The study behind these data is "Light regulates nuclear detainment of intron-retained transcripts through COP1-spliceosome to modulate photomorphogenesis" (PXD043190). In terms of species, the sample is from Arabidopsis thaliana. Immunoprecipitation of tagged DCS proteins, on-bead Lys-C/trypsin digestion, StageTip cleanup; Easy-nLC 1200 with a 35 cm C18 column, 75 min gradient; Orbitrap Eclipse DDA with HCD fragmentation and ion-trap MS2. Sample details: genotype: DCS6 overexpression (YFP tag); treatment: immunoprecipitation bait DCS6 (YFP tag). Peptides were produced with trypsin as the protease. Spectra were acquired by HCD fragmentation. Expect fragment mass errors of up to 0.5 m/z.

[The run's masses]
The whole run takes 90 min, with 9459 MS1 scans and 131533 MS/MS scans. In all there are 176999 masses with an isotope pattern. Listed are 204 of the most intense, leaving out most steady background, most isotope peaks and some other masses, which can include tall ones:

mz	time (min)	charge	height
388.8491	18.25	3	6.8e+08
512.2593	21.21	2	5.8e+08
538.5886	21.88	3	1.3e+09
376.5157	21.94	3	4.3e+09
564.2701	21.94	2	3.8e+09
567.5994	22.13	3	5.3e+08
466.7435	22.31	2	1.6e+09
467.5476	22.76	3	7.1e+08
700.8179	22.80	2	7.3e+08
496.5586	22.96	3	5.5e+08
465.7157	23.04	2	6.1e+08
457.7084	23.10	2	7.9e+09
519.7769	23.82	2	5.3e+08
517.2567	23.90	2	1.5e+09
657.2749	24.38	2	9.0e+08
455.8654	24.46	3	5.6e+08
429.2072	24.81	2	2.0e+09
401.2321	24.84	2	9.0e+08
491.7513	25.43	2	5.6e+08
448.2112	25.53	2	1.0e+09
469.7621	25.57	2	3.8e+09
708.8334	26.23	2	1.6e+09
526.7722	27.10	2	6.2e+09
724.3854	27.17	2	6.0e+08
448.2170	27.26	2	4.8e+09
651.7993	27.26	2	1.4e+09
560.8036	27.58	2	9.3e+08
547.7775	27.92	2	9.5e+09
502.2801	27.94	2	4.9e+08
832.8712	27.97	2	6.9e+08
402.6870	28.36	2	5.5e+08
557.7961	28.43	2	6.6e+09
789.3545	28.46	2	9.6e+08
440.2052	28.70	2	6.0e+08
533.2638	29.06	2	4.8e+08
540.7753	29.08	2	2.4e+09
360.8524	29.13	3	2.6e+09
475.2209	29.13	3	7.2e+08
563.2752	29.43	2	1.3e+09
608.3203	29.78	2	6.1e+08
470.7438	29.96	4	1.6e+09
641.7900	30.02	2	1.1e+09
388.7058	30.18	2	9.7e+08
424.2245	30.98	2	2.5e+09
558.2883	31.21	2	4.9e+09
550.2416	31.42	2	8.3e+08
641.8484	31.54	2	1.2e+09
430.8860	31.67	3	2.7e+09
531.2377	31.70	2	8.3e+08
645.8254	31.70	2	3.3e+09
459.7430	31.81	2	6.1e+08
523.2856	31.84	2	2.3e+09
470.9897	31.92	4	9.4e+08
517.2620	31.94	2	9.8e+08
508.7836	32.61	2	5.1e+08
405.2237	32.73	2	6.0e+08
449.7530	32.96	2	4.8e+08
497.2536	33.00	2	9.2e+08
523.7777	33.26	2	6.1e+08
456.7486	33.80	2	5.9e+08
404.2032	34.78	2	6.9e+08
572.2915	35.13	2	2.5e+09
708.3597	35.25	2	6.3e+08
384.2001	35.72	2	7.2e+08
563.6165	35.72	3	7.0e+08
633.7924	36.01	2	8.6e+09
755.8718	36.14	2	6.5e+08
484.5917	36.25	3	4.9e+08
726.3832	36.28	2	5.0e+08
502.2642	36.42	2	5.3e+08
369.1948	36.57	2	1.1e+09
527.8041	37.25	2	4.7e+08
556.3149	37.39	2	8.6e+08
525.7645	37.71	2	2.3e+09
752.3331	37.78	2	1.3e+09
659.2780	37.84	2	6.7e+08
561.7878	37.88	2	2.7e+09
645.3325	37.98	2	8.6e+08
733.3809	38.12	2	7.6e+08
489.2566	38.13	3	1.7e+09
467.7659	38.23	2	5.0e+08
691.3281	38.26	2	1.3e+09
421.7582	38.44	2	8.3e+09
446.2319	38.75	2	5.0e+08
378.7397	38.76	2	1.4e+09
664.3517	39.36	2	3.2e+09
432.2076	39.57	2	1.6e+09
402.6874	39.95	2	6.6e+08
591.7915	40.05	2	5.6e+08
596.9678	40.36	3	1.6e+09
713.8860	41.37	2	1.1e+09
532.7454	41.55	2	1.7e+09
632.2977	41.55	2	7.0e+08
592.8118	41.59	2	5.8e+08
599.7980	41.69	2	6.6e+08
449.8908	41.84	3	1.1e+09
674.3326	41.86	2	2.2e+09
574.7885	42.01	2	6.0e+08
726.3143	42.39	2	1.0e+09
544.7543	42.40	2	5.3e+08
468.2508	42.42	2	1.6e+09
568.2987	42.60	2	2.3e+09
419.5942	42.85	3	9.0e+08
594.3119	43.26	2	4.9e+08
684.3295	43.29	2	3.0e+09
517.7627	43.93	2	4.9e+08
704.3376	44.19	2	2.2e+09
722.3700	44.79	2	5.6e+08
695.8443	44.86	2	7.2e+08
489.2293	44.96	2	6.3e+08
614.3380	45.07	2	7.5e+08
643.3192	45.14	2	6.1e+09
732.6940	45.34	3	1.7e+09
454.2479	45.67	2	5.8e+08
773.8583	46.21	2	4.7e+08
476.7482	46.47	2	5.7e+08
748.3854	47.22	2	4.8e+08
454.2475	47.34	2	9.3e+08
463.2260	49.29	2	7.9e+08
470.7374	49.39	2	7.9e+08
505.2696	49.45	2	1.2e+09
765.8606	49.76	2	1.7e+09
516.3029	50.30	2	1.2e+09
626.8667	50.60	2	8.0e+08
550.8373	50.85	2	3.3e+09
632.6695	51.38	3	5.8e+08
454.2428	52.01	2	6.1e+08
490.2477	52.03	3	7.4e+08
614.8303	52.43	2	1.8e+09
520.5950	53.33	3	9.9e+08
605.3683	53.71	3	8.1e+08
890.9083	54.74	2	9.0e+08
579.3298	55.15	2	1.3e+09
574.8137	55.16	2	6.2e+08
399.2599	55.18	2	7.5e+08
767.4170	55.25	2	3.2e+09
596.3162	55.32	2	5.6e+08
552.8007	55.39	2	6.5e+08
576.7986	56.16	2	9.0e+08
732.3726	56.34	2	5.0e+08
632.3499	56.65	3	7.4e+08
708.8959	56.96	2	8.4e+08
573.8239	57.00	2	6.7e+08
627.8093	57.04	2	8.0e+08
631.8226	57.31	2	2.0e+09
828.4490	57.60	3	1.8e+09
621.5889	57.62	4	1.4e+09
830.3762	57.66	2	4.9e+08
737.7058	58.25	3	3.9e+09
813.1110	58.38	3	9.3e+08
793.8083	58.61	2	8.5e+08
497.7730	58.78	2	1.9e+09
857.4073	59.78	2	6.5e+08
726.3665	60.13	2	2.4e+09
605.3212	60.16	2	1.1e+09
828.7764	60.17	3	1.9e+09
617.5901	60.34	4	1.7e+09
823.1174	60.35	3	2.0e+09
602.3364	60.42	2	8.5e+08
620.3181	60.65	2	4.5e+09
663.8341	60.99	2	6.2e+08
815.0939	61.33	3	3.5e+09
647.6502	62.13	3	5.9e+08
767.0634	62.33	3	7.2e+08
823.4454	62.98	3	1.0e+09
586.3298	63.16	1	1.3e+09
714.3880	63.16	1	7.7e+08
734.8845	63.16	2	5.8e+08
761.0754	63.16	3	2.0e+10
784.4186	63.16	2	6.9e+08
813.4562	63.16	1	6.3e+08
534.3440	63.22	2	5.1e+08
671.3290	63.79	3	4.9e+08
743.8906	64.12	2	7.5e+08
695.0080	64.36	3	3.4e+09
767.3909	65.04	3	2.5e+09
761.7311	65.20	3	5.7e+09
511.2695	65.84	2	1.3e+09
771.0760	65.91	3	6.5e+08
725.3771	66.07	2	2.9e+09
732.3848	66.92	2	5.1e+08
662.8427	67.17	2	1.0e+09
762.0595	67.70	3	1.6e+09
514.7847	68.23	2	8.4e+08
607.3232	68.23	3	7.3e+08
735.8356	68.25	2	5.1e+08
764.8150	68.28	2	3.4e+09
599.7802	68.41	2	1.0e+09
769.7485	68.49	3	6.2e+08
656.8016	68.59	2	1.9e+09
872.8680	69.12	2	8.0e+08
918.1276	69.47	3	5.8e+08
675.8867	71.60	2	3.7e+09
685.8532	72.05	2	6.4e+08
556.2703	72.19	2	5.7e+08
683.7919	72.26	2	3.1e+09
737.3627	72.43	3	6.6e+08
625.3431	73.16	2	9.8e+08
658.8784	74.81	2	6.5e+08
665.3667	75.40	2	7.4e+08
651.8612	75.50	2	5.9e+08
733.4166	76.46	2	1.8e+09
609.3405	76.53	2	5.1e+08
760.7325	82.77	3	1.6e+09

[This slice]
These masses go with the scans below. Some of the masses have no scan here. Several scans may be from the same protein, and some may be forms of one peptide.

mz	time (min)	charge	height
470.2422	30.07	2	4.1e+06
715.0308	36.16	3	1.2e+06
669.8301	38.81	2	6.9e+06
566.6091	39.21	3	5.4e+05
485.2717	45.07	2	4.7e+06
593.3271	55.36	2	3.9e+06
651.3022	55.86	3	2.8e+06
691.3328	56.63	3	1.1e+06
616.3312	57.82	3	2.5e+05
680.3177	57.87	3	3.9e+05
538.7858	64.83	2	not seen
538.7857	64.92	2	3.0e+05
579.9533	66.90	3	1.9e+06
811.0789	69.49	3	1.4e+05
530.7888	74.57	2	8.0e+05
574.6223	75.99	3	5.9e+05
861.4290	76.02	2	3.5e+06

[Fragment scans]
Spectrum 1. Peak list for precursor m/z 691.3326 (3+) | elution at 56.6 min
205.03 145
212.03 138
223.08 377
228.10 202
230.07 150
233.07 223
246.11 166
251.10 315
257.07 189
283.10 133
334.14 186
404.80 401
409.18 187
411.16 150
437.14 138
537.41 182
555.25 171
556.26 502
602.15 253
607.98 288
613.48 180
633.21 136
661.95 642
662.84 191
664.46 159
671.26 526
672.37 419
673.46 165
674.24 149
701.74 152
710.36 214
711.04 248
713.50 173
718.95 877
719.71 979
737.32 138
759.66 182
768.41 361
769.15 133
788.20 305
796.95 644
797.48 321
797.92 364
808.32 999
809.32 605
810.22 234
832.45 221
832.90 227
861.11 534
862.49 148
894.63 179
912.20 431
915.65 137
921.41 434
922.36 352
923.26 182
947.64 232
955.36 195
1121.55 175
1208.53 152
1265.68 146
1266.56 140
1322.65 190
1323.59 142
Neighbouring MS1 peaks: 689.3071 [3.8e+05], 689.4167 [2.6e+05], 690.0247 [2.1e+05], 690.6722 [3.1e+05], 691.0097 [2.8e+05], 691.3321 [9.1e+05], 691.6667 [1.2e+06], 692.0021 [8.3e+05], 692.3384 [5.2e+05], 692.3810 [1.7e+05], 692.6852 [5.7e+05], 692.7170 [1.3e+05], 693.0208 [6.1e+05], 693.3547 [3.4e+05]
Matched peaks: 808.32 y6, 718.95 y13^2+, 796.95 y15^2+, 661.95 y12^2+, 809.32 y6 iso1, 861.11 y17^2+, 671.26 y5, 556.26 y4, 921.41 y7, 404.80 y6^2+, 223.08 a2, 768.41 y14^2+, 251.10 b2, 607.98 y18^3+, 233.07 b2-H2O, 832.45 y16^2+ or b17^2+, 228.10 y2-H2O, 955.36 y19^2+, 1322.65 y12, 409.18 y3, 334.14 b3-H2O, 1121.55 y9, 246.11 y2, 1208.53 y10, 701.74 b15^2+, 1265.68 y11, 205.03 y3^2+ or b4^2+, 1323.59 y12 iso1, 1266.56 y11 iso1, 633.21 y11^2+ or b14^2+
Putative IDs:
1. YSTGAGVNGGSSLIHDFYAR: 0.99

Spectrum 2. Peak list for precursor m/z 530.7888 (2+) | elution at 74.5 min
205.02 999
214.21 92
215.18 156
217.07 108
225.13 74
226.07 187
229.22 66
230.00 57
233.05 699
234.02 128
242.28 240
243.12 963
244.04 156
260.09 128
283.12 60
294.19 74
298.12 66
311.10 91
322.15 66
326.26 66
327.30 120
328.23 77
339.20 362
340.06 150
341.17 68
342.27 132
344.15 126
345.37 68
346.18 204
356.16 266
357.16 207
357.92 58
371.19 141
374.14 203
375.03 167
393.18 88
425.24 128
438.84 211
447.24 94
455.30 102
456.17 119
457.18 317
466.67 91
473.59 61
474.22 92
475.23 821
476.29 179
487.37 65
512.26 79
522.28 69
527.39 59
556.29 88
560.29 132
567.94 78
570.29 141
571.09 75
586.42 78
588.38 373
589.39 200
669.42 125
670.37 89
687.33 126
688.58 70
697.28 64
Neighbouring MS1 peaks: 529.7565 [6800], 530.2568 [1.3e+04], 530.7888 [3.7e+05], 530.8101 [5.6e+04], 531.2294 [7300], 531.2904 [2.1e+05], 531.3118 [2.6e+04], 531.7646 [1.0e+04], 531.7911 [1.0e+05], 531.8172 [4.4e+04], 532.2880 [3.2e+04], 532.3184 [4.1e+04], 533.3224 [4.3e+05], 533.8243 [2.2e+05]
Matched peaks: 205.02 a2, 243.12 y2-NH3, 475.23 b4, 233.05 b2, 588.38 b5, 457.18 b4-H2O, 356.16 y3-H2O, 346.18 b3, 374.14 y3, 476.29 b4 iso1, 570.29 b5-H2O, 260.09 y2, 687.33 b6, 669.42 b6-H2O, 586.42 y5, 697.28 y6-H2O
Putative IDs:
1. TMLEIVNQL: 0.99

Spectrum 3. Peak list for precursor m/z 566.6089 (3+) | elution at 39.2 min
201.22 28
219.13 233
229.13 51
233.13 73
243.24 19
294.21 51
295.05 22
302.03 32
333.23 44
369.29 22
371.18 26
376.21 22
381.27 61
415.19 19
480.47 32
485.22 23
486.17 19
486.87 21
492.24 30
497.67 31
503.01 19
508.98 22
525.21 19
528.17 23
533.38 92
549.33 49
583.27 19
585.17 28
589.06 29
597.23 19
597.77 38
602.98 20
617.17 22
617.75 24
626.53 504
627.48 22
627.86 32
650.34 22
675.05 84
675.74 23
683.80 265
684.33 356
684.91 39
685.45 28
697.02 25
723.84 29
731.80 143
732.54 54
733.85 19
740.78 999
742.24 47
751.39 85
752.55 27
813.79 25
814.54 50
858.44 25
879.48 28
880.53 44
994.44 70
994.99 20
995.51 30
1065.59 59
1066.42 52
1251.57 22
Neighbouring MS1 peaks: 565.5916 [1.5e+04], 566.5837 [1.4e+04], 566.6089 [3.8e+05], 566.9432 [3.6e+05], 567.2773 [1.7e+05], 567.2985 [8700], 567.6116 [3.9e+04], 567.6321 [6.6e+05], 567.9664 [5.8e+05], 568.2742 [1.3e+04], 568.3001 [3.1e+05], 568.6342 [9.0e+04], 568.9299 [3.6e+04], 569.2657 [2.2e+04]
Matched peaks: 740.78 y13^2+, 626.53 y11^2+, 683.80 y12^2+, 219.13 b2, 731.80 y13-NH3^2+ or y13-H2O^2+, 533.38 y9^2+, 751.39 y6, 675.05 y12-H2O^2+, 994.44 y8, 381.27 y3, 1065.59 y9, 294.21 y2, 597.77 y10^2+, 492.24 y4-NH3, 879.48 y7, 201.22 b2-H2O, 752.55 y6 iso1, 376.21 y6^2+, 1251.57 y11
Putative IDs:
1. AFLDGEADKNQQSFK: 0.99

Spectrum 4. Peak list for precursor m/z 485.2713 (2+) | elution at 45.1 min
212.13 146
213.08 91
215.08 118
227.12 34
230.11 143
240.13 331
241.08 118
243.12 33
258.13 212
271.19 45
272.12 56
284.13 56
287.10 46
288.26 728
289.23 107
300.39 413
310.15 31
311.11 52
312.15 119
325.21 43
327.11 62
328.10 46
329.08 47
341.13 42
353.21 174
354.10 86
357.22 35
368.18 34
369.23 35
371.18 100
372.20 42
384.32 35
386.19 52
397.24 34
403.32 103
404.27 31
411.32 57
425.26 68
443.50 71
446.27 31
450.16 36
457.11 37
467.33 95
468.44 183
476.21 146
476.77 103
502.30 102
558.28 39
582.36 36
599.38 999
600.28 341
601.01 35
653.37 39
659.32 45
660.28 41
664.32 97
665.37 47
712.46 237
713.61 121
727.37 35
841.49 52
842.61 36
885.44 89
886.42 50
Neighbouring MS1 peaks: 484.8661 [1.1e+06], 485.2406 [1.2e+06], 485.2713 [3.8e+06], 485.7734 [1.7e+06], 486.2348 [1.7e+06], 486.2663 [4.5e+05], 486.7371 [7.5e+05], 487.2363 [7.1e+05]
Matched peaks: 599.38 y5, 288.26 y2, 300.39 y5^2+, 600.28 y5 iso1, 240.13 b2-H2O, 712.46 y6, 258.13 b2, 353.21 b3-H2O, 476.21 p-H2O^2+, 230.11 a2, 713.61 y6 iso1, 403.32 y3, 502.30 y4, 371.18 b3, 664.32 b6-H2O, 841.49 y7, 386.19 y3-NH3, 271.19 y2-NH3, 582.36 y5-NH3, 450.16 b4-H2O, 842.61 y7 iso1, 404.27 y3 iso1
Putative IDs:
1. QEIPVDLR: 0.99

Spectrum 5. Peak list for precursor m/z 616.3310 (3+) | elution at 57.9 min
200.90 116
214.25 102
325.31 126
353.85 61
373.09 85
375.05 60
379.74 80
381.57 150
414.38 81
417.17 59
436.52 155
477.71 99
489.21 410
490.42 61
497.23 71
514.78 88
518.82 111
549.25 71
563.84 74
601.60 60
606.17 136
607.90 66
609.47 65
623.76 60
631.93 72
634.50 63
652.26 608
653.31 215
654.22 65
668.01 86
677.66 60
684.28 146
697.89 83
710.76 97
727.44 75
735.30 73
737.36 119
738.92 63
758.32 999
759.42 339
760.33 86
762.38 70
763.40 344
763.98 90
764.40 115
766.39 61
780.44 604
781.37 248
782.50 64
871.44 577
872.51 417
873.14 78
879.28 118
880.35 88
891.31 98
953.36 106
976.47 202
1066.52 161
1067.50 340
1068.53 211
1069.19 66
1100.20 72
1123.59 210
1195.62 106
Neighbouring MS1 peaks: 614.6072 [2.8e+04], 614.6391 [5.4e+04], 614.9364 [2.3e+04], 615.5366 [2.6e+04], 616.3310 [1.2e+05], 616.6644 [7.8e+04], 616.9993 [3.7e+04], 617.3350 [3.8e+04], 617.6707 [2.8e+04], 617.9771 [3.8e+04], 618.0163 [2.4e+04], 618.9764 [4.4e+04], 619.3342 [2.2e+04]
Matched peaks: 758.32 b6, 652.26 y6, 780.44 y7, 871.44 b7, 489.21 y5, 1067.50 b9, 759.42 b6 iso1, 781.37 y7 iso1, 653.31 y6 iso1, 1068.53 b9 iso1, 976.47 y9, 436.52 b7^2+, 737.36 b13^2+, 879.28 y8, 1195.62 b10, 379.74 b6^2+, 497.23 b4-NH3, 762.38 y7-H2O, 375.05 y3, 417.17 b3
Putative IDs:
1. FIRPEDIPVQYGGLSR: 0.99

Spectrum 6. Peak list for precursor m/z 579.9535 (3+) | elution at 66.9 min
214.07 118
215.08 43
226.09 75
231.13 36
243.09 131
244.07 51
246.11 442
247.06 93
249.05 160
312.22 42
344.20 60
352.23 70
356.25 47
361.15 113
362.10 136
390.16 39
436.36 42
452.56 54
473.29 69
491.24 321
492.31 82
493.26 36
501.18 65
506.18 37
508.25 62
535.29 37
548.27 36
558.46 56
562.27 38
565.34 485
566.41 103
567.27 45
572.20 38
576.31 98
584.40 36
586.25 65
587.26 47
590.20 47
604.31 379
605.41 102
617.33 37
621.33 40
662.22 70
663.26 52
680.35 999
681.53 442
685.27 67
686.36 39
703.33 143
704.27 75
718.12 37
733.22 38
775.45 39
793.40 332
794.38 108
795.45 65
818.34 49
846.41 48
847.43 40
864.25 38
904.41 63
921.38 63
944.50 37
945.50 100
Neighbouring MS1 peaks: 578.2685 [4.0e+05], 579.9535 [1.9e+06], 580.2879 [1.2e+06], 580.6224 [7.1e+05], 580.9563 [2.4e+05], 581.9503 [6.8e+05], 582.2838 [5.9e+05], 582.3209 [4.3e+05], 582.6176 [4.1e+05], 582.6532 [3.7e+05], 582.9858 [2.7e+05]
Matched peaks: 680.35 y6, 565.34 y5, 681.53 y6 iso1, 246.11 y2, 604.31 b5, 793.40 y7, 491.24 b4, 249.05 b2, 703.33 b6, 362.10 b3, 361.15 y3, 794.38 y7 iso1, 566.41 y5 iso1, 605.41 b5 iso1, 945.50 b8, 576.31 a5, 492.31 b4 iso1, 704.27 b6 iso1, 586.25 b5-H2O, 921.38 y8, 508.25 y4, 231.13 b2-H2O, 548.27 y5-NH3
Putative IDs:
1. TM[Oxidation]LEIVNQLDGFDAR: 0.99

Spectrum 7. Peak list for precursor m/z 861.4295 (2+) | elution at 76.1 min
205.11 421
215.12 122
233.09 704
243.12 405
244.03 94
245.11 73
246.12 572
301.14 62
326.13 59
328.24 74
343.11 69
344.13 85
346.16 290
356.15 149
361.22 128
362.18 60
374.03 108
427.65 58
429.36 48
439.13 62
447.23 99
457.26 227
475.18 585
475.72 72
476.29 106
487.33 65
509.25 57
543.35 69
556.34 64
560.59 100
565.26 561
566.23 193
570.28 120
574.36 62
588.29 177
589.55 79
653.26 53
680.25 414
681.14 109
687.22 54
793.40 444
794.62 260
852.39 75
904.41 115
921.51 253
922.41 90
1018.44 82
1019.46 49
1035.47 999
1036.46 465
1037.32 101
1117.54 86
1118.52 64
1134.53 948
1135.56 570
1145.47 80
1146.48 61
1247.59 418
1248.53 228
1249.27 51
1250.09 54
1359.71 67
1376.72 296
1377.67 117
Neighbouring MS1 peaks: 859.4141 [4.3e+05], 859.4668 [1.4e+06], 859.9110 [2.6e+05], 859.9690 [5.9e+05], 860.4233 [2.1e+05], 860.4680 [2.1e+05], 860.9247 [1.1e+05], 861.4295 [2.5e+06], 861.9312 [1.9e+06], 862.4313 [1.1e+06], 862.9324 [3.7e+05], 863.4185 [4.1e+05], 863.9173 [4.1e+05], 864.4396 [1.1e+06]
Relative to scan 6, the neutral mass is about 15.99 Da lighter. Recurring here: that scan's y2, y3, y5, y6, y7 and y8. Shifted by that mass: scan 6's b2 to 233.09, b3 to 346.16, b4 to 475.18, b5 to 588.29, b6 to 687.22.
Matched peaks: 1035.47 y9, 1134.53 y10, 233.09 b2, 475.18 b4, 246.12 y2, 1135.56 y10 iso1, 565.26 y5, 1036.46 y9 iso1, 793.40 y7, 205.11 a2, 1247.59 y11, 680.25 y6, 1376.72 y12, 346.16 b3, 921.51 y8, 1248.53 y11 iso1, 457.26 b4-H2O, 566.23 y5 iso1, 588.29 b5, 361.22 y3, 215.12 b2-H2O, 570.28 b5-H2O, 1377.67 y12 iso1, 904.41 y8-NH3, 681.14 y6 iso1, 447.23 a4, 922.41 y8 iso1, 1117.54 y10-NH3, 344.13 y3-NH3, 1018.44 y9-NH3, 852.39 p-H2O^2+, 328.24 b3-H2O, 343.11 y3-H2O, 1359.71 y12-NH3, 1118.52 y10-NH3 iso1, 509.25 y9-H2O^2+, 687.22 b6, 1019.46 y9-NH3 iso1
Putative IDs:
1. TMLEIVNQLDGFDAR: 0.99

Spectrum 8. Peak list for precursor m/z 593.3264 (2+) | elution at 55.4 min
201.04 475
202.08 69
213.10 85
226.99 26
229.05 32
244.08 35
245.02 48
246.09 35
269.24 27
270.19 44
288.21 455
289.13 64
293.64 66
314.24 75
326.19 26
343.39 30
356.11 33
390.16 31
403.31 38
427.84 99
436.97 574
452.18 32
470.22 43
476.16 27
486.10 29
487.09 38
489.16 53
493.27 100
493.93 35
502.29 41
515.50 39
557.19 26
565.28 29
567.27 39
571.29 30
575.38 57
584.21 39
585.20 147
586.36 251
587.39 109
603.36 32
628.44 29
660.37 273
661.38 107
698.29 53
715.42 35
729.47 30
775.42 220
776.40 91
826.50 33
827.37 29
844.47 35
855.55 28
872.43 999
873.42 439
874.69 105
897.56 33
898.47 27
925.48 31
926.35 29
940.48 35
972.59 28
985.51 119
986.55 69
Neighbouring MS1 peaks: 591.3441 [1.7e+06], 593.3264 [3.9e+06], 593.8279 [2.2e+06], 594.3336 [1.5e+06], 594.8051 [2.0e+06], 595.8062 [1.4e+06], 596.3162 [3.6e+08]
Matched peaks: 872.43 y8, 436.97 y8^2+, 201.04 b2, 288.21 y2, 873.42 y8 iso1, 660.37 y6, 586.36 y5-NH3, 775.42 y7, 985.51 y9, 587.39 y5-NH3 iso1, 661.38 y6 iso1, 493.27 y9^2+, 427.84 y8-H2O^2+, 776.40 y7 iso1, 314.24 b3, 986.55 y9 iso1, 270.19 y2-H2O, 502.29 y4, 403.31 y3, 603.36 y5, 565.28 b6-H2O, 898.47 b9
Putative IDs:
1. SILPDGTVDIR: 0.99

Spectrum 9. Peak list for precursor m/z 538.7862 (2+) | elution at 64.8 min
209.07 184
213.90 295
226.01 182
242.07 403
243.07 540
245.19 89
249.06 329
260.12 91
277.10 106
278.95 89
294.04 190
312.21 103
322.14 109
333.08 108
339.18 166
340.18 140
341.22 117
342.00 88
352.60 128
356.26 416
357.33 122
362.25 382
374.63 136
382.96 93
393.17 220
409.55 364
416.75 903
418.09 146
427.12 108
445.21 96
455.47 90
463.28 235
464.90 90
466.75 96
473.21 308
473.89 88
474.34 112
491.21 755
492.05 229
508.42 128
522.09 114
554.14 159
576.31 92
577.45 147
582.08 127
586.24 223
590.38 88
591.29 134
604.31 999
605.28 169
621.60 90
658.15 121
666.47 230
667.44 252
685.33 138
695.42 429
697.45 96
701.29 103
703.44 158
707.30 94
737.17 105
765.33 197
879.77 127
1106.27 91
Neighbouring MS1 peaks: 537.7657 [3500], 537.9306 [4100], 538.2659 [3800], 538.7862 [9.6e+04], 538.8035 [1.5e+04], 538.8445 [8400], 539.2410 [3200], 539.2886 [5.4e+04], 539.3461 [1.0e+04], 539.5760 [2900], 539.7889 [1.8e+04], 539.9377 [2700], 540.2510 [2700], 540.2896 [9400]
Compared with scan 2, this peptide measures about 15.99 Da heavier. Shared peaks include scan 2's y2. Shifted by that mass: scan 2's b2 to 249.06, b3 to 362.25, b4 to 491.21, b5 to 604.31, b6 to 703.44.
Matched peaks: 604.31 b5, 491.21 b4, 243.07 y2-NH3, 356.26 y3-H2O, 242.07 y2-H2O, 362.25 b3, 249.06 b2, 473.21 y4, 492.05 b4 iso1, 586.24 y5 or b5-H2O, 605.28 b5 iso1, 703.44 b6, 685.33 b6-H2O, 357.33 y3-H2O iso1, 576.31 a5, 260.12 y2
Putative IDs:
1. TM[Oxidation]LEIVNQL: 0.99

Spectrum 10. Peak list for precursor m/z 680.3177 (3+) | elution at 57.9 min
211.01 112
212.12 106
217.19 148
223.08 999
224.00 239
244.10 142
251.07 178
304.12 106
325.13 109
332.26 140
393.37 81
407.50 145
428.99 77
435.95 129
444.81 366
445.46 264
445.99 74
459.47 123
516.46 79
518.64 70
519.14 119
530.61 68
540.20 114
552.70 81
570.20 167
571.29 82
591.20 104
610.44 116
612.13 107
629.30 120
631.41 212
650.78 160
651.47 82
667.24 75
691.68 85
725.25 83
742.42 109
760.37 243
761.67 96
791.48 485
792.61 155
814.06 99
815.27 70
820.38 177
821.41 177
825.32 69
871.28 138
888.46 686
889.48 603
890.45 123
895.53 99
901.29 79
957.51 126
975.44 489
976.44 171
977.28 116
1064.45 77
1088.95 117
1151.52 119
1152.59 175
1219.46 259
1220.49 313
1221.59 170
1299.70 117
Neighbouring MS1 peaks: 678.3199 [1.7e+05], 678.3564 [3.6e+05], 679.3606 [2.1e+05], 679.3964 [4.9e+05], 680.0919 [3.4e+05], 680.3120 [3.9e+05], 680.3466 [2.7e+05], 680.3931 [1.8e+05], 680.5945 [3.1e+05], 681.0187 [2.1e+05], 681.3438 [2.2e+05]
Matched peaks: 223.08 a2, 888.46 y8, 975.44 y9, 791.48 y7, 444.81 y8^2+, 1219.46 y11, 251.07 b2, 820.38 b6, 792.61 y7 iso1, 244.10 y2-H2O, 459.47 b7^2+, 629.30 a5, 1151.52 b9, 610.44 y11^2+, 591.20 y5, 691.68 y12^2+, 651.47 y16^3+, 1064.45 b8
Putative IDs:
1. SYYDKYPFSPLSDDVSR: 0.99

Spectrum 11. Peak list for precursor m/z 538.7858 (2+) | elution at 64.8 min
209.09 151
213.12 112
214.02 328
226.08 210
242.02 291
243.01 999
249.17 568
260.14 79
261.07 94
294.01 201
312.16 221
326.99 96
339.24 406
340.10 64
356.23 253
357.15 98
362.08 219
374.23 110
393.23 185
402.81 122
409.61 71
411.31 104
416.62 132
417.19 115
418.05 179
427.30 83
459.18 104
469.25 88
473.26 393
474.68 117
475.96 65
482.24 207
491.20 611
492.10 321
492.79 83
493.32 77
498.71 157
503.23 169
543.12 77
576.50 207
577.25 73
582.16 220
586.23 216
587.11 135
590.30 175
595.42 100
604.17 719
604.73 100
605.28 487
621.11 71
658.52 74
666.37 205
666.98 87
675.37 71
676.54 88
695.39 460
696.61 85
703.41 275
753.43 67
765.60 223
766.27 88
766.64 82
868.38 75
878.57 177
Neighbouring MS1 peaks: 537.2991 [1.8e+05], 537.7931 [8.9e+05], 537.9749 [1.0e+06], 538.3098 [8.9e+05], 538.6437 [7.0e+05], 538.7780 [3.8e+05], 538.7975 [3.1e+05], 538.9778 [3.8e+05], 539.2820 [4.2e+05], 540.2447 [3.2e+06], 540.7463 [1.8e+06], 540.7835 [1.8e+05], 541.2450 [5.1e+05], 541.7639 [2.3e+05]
Same precursor as scan 9 and at about the same time. Recurring here: that scan's b2, b3, b4, b5, b6, y2 and y4.
Matched peaks: 604.17 b5, 491.20 b4, 249.17 b2, 473.26 y4, 703.41 b6, 356.23 y3-H2O, 362.08 b3, 586.23 y5 or b5-H2O, 374.23 y3, 260.14 y2, 675.37 a6
Putative IDs:
1. TM[Oxidation]LEIVNQL: 0.99

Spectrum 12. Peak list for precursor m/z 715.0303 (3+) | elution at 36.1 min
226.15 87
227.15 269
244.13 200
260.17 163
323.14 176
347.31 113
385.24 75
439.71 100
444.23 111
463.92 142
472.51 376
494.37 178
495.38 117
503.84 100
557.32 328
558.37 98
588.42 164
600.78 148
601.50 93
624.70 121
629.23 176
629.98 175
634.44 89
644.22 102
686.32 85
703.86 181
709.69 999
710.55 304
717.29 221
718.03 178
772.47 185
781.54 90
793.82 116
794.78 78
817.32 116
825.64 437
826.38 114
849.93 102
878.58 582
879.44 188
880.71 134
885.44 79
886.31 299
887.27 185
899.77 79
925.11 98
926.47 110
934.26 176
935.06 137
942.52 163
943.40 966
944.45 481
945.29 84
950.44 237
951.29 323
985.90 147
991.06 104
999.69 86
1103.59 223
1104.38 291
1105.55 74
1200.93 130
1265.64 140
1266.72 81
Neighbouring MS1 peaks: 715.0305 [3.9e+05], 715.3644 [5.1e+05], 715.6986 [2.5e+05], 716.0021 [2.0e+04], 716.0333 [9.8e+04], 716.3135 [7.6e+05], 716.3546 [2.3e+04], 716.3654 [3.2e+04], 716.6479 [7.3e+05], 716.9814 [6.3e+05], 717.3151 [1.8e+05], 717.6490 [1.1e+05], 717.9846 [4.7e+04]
Matched peaks: 943.40 b9, 878.58 y8, 944.45 b9 iso1, 825.64 b16^2+, 472.51 b9^2+, 557.32 b5, 886.31 b8, 227.15 b2-NH3, 950.44 y18^2+, 1103.59 y10, 717.29 b14^2+, 244.13 b2, 879.44 y8 iso1, 772.47 b7, 887.27 b8 iso1, 494.37 y4, 323.14 b3-H2O or b6^2+, 942.52 b18^2+, 260.17 y2, 600.78 y11^2+, 1265.64 b12, 793.82 y15^2+, 347.31 y3, 926.47 b9-NH3, 644.22 b6, 503.84 y9^2+, 558.37 b5 iso1, 781.54 y7, 226.15 b2-H2O, 686.32 y13^2+ or y19^3+, 1266.72 b12 iso1
Putative IDs:
1. SRPTDSQNGPPKPASEFSIK: 0.99

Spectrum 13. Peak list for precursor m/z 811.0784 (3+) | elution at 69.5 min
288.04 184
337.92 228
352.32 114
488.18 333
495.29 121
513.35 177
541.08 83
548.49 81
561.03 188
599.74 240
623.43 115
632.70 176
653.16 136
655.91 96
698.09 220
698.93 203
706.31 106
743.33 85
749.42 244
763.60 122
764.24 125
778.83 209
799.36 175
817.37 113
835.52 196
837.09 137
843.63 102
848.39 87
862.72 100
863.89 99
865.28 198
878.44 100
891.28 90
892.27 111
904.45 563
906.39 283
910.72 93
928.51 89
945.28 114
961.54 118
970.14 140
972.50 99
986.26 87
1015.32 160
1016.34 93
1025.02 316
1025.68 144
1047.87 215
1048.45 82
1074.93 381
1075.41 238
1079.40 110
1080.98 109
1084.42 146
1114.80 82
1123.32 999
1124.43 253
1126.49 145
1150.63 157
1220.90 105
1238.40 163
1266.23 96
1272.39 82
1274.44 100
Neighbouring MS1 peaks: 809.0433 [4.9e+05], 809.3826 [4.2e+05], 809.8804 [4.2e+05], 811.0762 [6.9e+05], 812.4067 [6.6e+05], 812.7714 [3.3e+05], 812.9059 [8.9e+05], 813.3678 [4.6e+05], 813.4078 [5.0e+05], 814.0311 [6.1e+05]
Matched peaks: 1123.32 y20^2+, 904.45 y16^2+, 1074.93 y19^2+, 488.18 y4, 1025.02 y18^2+, 906.39 y8, 1075.41 b9-H2O, 835.52 y7, 288.04 y2, 1150.63 y10, 763.60 b13^2+, 817.37 y7-H2O or y15-H2O^2+, 706.31 y6, 972.50 b17^2+
Putative IDs:
1. WPVQLREPSTSEDAEFASILR: 0.99

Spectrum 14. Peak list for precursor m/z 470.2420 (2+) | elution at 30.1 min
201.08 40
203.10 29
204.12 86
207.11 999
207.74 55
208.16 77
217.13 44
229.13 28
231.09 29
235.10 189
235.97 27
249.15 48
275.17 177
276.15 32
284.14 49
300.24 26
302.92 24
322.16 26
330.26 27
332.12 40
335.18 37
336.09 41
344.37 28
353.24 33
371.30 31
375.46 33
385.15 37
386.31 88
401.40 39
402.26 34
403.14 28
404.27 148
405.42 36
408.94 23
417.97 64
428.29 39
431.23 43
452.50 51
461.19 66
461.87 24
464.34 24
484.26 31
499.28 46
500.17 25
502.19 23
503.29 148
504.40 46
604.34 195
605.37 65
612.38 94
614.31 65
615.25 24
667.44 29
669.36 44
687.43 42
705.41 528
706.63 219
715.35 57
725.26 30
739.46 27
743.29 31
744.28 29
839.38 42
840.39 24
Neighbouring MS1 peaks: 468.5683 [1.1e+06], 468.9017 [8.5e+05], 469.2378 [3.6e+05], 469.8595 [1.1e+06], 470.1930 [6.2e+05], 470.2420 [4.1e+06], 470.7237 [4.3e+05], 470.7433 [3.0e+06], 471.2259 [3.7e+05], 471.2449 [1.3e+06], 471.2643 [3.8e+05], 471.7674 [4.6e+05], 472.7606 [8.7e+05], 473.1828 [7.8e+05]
Matched peaks: 207.11 a2, 705.41 y7, 604.34 y6, 235.10 b2, 275.17 y3, 404.27 y4, 503.29 y5, 204.12 y2, 605.37 y6 iso1, 504.40 y5 iso1, 217.13 b2-H2O, 687.43 y7-H2O, 336.09 b3, 405.42 y4 iso1
Putative IDs:
1. SFTTVEAGK: 0.99

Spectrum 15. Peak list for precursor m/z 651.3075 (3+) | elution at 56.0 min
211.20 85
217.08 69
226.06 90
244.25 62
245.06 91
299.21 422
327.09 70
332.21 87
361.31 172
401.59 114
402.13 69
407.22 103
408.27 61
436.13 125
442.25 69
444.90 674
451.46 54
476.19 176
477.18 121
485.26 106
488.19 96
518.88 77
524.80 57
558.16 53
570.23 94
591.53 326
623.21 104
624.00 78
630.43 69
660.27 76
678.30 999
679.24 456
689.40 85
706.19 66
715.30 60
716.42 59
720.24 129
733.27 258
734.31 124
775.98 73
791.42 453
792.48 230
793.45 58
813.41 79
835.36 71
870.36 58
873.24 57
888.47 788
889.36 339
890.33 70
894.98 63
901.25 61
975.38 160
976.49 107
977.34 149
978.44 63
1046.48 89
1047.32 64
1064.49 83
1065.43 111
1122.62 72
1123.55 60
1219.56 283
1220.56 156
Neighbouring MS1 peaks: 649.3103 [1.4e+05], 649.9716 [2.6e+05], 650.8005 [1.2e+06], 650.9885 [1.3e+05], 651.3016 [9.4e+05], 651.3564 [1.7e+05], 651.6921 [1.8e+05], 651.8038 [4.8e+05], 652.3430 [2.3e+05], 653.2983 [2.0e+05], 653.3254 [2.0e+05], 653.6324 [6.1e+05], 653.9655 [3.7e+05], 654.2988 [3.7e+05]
Compared with scan 10, the neutral mass is about 87.03 Da lighter. The peaks in common include scan 10's y7, y8, y8^2+, y9 and y11. Shifted by that mass: scan 10's b6 to 733.27 (b5 here), b8 to 977.34 (b7 here), b9 to 1064.49 (b8 here).
Matched peaks: 678.30 y6, 888.47 y8, 444.90 y8^2+, 679.24 y6 iso1, 791.42 y7, 299.21 a2, 1219.56 y11, 733.27 b5, 792.48 y7 iso1, 476.19 y4, 361.31 y3, 975.38 y9, 1220.56 y11 iso1, 977.34 b7, 734.31 b5 iso1, 976.49 y9 iso1, 488.19 y9^2+, 570.23 b4, 245.06 y2-NH3, 1046.48 b8-H2O, 1064.49 b8, 660.27 y6-H2O, 1122.62 y10, 327.09 b2, 442.25 b3, 1047.32 b8-H2O iso1, 978.44 b7 iso1, 894.98 y15^2+, 1123.55 y10 iso1, 715.30 b5-H2O
Putative IDs:
1. YYDKYPFSPLSDDVSR: 0.99

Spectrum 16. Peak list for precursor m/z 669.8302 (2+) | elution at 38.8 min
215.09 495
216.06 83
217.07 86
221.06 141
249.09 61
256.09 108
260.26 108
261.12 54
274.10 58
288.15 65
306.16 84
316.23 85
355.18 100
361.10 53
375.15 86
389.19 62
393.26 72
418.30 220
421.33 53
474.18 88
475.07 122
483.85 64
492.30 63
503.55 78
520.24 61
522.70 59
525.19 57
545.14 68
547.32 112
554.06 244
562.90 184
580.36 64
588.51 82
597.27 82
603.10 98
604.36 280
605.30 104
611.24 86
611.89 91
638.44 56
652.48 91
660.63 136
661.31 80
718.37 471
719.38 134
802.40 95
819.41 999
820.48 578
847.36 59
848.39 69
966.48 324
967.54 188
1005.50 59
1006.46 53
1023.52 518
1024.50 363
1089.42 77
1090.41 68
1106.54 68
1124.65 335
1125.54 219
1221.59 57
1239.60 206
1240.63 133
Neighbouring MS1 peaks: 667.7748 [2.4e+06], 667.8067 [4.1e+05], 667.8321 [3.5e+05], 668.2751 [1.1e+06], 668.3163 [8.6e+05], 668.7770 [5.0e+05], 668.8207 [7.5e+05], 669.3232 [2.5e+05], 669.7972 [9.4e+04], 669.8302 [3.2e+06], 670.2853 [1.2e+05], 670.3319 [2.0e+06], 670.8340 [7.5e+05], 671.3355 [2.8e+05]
Matched peaks: 819.41 y8, 820.48 y8 iso1, 1023.52 y10, 215.09 b2, 718.37 y7, 1024.50 y10 iso1, 1124.65 y11, 966.48 y9, 604.36 y6, 418.30 y4, 1125.54 y11 iso1, 1239.60 y12, 967.54 y9 iso1, 562.90 y11^2+, 719.38 y7 iso1, 1240.63 y12 iso1, 547.32 y5, 260.26 y2, 605.30 y6 iso1, 355.18 b4-H2O, 802.40 y8-NH3, 316.23 b3, 1106.54 y11-H2O, 288.15 a3, 483.85 y9^2+, 492.30 a5, 520.24 b5, 1005.50 y10-H2O, 1221.59 y12-H2O
Putative IDs:
1. VDTGFTNGEGTIK: 0.99

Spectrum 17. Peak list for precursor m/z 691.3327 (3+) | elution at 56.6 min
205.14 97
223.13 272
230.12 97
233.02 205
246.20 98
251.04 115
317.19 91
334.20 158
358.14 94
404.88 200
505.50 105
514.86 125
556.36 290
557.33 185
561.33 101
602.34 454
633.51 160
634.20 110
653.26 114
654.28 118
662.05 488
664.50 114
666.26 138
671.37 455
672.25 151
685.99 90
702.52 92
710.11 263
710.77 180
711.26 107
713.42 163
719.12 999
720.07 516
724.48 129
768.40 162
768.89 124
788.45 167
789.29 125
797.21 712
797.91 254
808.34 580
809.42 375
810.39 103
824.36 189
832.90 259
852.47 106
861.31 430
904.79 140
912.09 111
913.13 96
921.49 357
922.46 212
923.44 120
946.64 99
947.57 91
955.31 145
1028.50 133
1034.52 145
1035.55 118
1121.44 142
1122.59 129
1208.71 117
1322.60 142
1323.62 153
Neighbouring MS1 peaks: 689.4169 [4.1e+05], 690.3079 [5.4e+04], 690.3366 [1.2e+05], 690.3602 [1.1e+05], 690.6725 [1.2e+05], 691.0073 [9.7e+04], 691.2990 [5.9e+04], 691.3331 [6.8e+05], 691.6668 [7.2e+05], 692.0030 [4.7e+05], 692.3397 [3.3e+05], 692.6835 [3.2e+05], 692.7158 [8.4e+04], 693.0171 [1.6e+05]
Same precursor as scan 1 and at about the same time. Shared peaks include that scan's y10, y12, y12^2+, y13^2+, y14^2+, y15^2+, y17^2+ and y19^2+.
Matched peaks: 719.12 y13^2+, 797.21 y15^2+, 808.34 y6, 662.05 y12^2+, 671.37 y5, 861.31 y17^2+, 809.42 y6 iso1, 921.49 y7, 556.36 y4, 223.13 a2, 922.46 y7 iso1, 404.88 y6^2+, 768.40 y14^2+, 633.51 y11^2+, 334.20 b3-H2O, 672.25 y5 iso1, 1034.52 y8, 955.31 y19^2+, 1322.60 y12, 1121.44 y9, 654.28 y5-NH3, 1035.55 y8 iso1, 1208.71 y10, 251.04 b2, 561.33 y9^2+, 246.20 y2, 205.14 y3^2+ or b4^2+
Putative IDs:
1. YSTGAGVNGGSSLIHDFYAR: 0.99

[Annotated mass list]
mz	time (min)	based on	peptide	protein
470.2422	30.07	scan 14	SFTTVEAGK	PATL6
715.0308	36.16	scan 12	SRPTDSQNGPPKPASEFSIK	PATL6
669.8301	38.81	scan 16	VDTGFTNGEGTIK	TIF3F1
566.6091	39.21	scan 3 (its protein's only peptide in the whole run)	AFLDGEADKNQQSFK	GH3.17 (rests on one peptide)
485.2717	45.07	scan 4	QEIPVDLR	TIF3F1
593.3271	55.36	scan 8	SILPDGTVDIR	TIF3F1
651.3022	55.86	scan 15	YYDKYPFSPLSDDVSR	TOPTELOMERE.1
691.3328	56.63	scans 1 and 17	YSTGAGVNGGSSLIHDFYAR	TIF3F1
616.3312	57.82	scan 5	FIRPEDIPVQYGGLSR	PATL6
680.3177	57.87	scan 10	SYYDKYPFSPLSDDVSR	TOPTELOMERE.1
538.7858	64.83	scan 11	TM[Oxidation]LEIVNQL	RPT1A
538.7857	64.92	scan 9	TM[Oxidation]LEIVNQL	RPT1A
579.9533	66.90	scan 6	TM[Oxidation]LEIVNQLDGFDAR	RPT1A
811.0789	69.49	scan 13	WPVQLREPSTSEDAEFASILR	TOPTELOMERE.1
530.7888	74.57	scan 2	TMLEIVNQL	RPT1A
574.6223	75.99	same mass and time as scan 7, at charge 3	TMLEIVNQLDGFDAR	RPT1A
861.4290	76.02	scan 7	TMLEIVNQLDGFDAR	RPT1A

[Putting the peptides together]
- Scans 1, 4, 8, 16 and 17: 4 peptides of Eukaryotic translation initiation factor 3 subunit F (TIF3F1, O04202). These scans cover residues 59-69, 110-129, 139-151 and 170-177 of its 293 residues.
- Scans 2, 6, 7, 9 and 11: 2 peptides of 26S proteasome regulatory subunit 7 homolog A (RPT1A, Q9SSB5). These scans cover residues 291-305 of its 426 residues.
- Scans 5, 12 and 14: 3 peptides of Patellin-6 (PATL6, Q9SCU1). These scans cover residues 276-309 and 372-380 of its 409 residues.
- Scans 10, 13 and 15: 3 peptides of Retinal-binding protein (TOPTELOMERE.1, F4K7W6). These scans cover residues 17-33 and 93-113 of its 479 residues.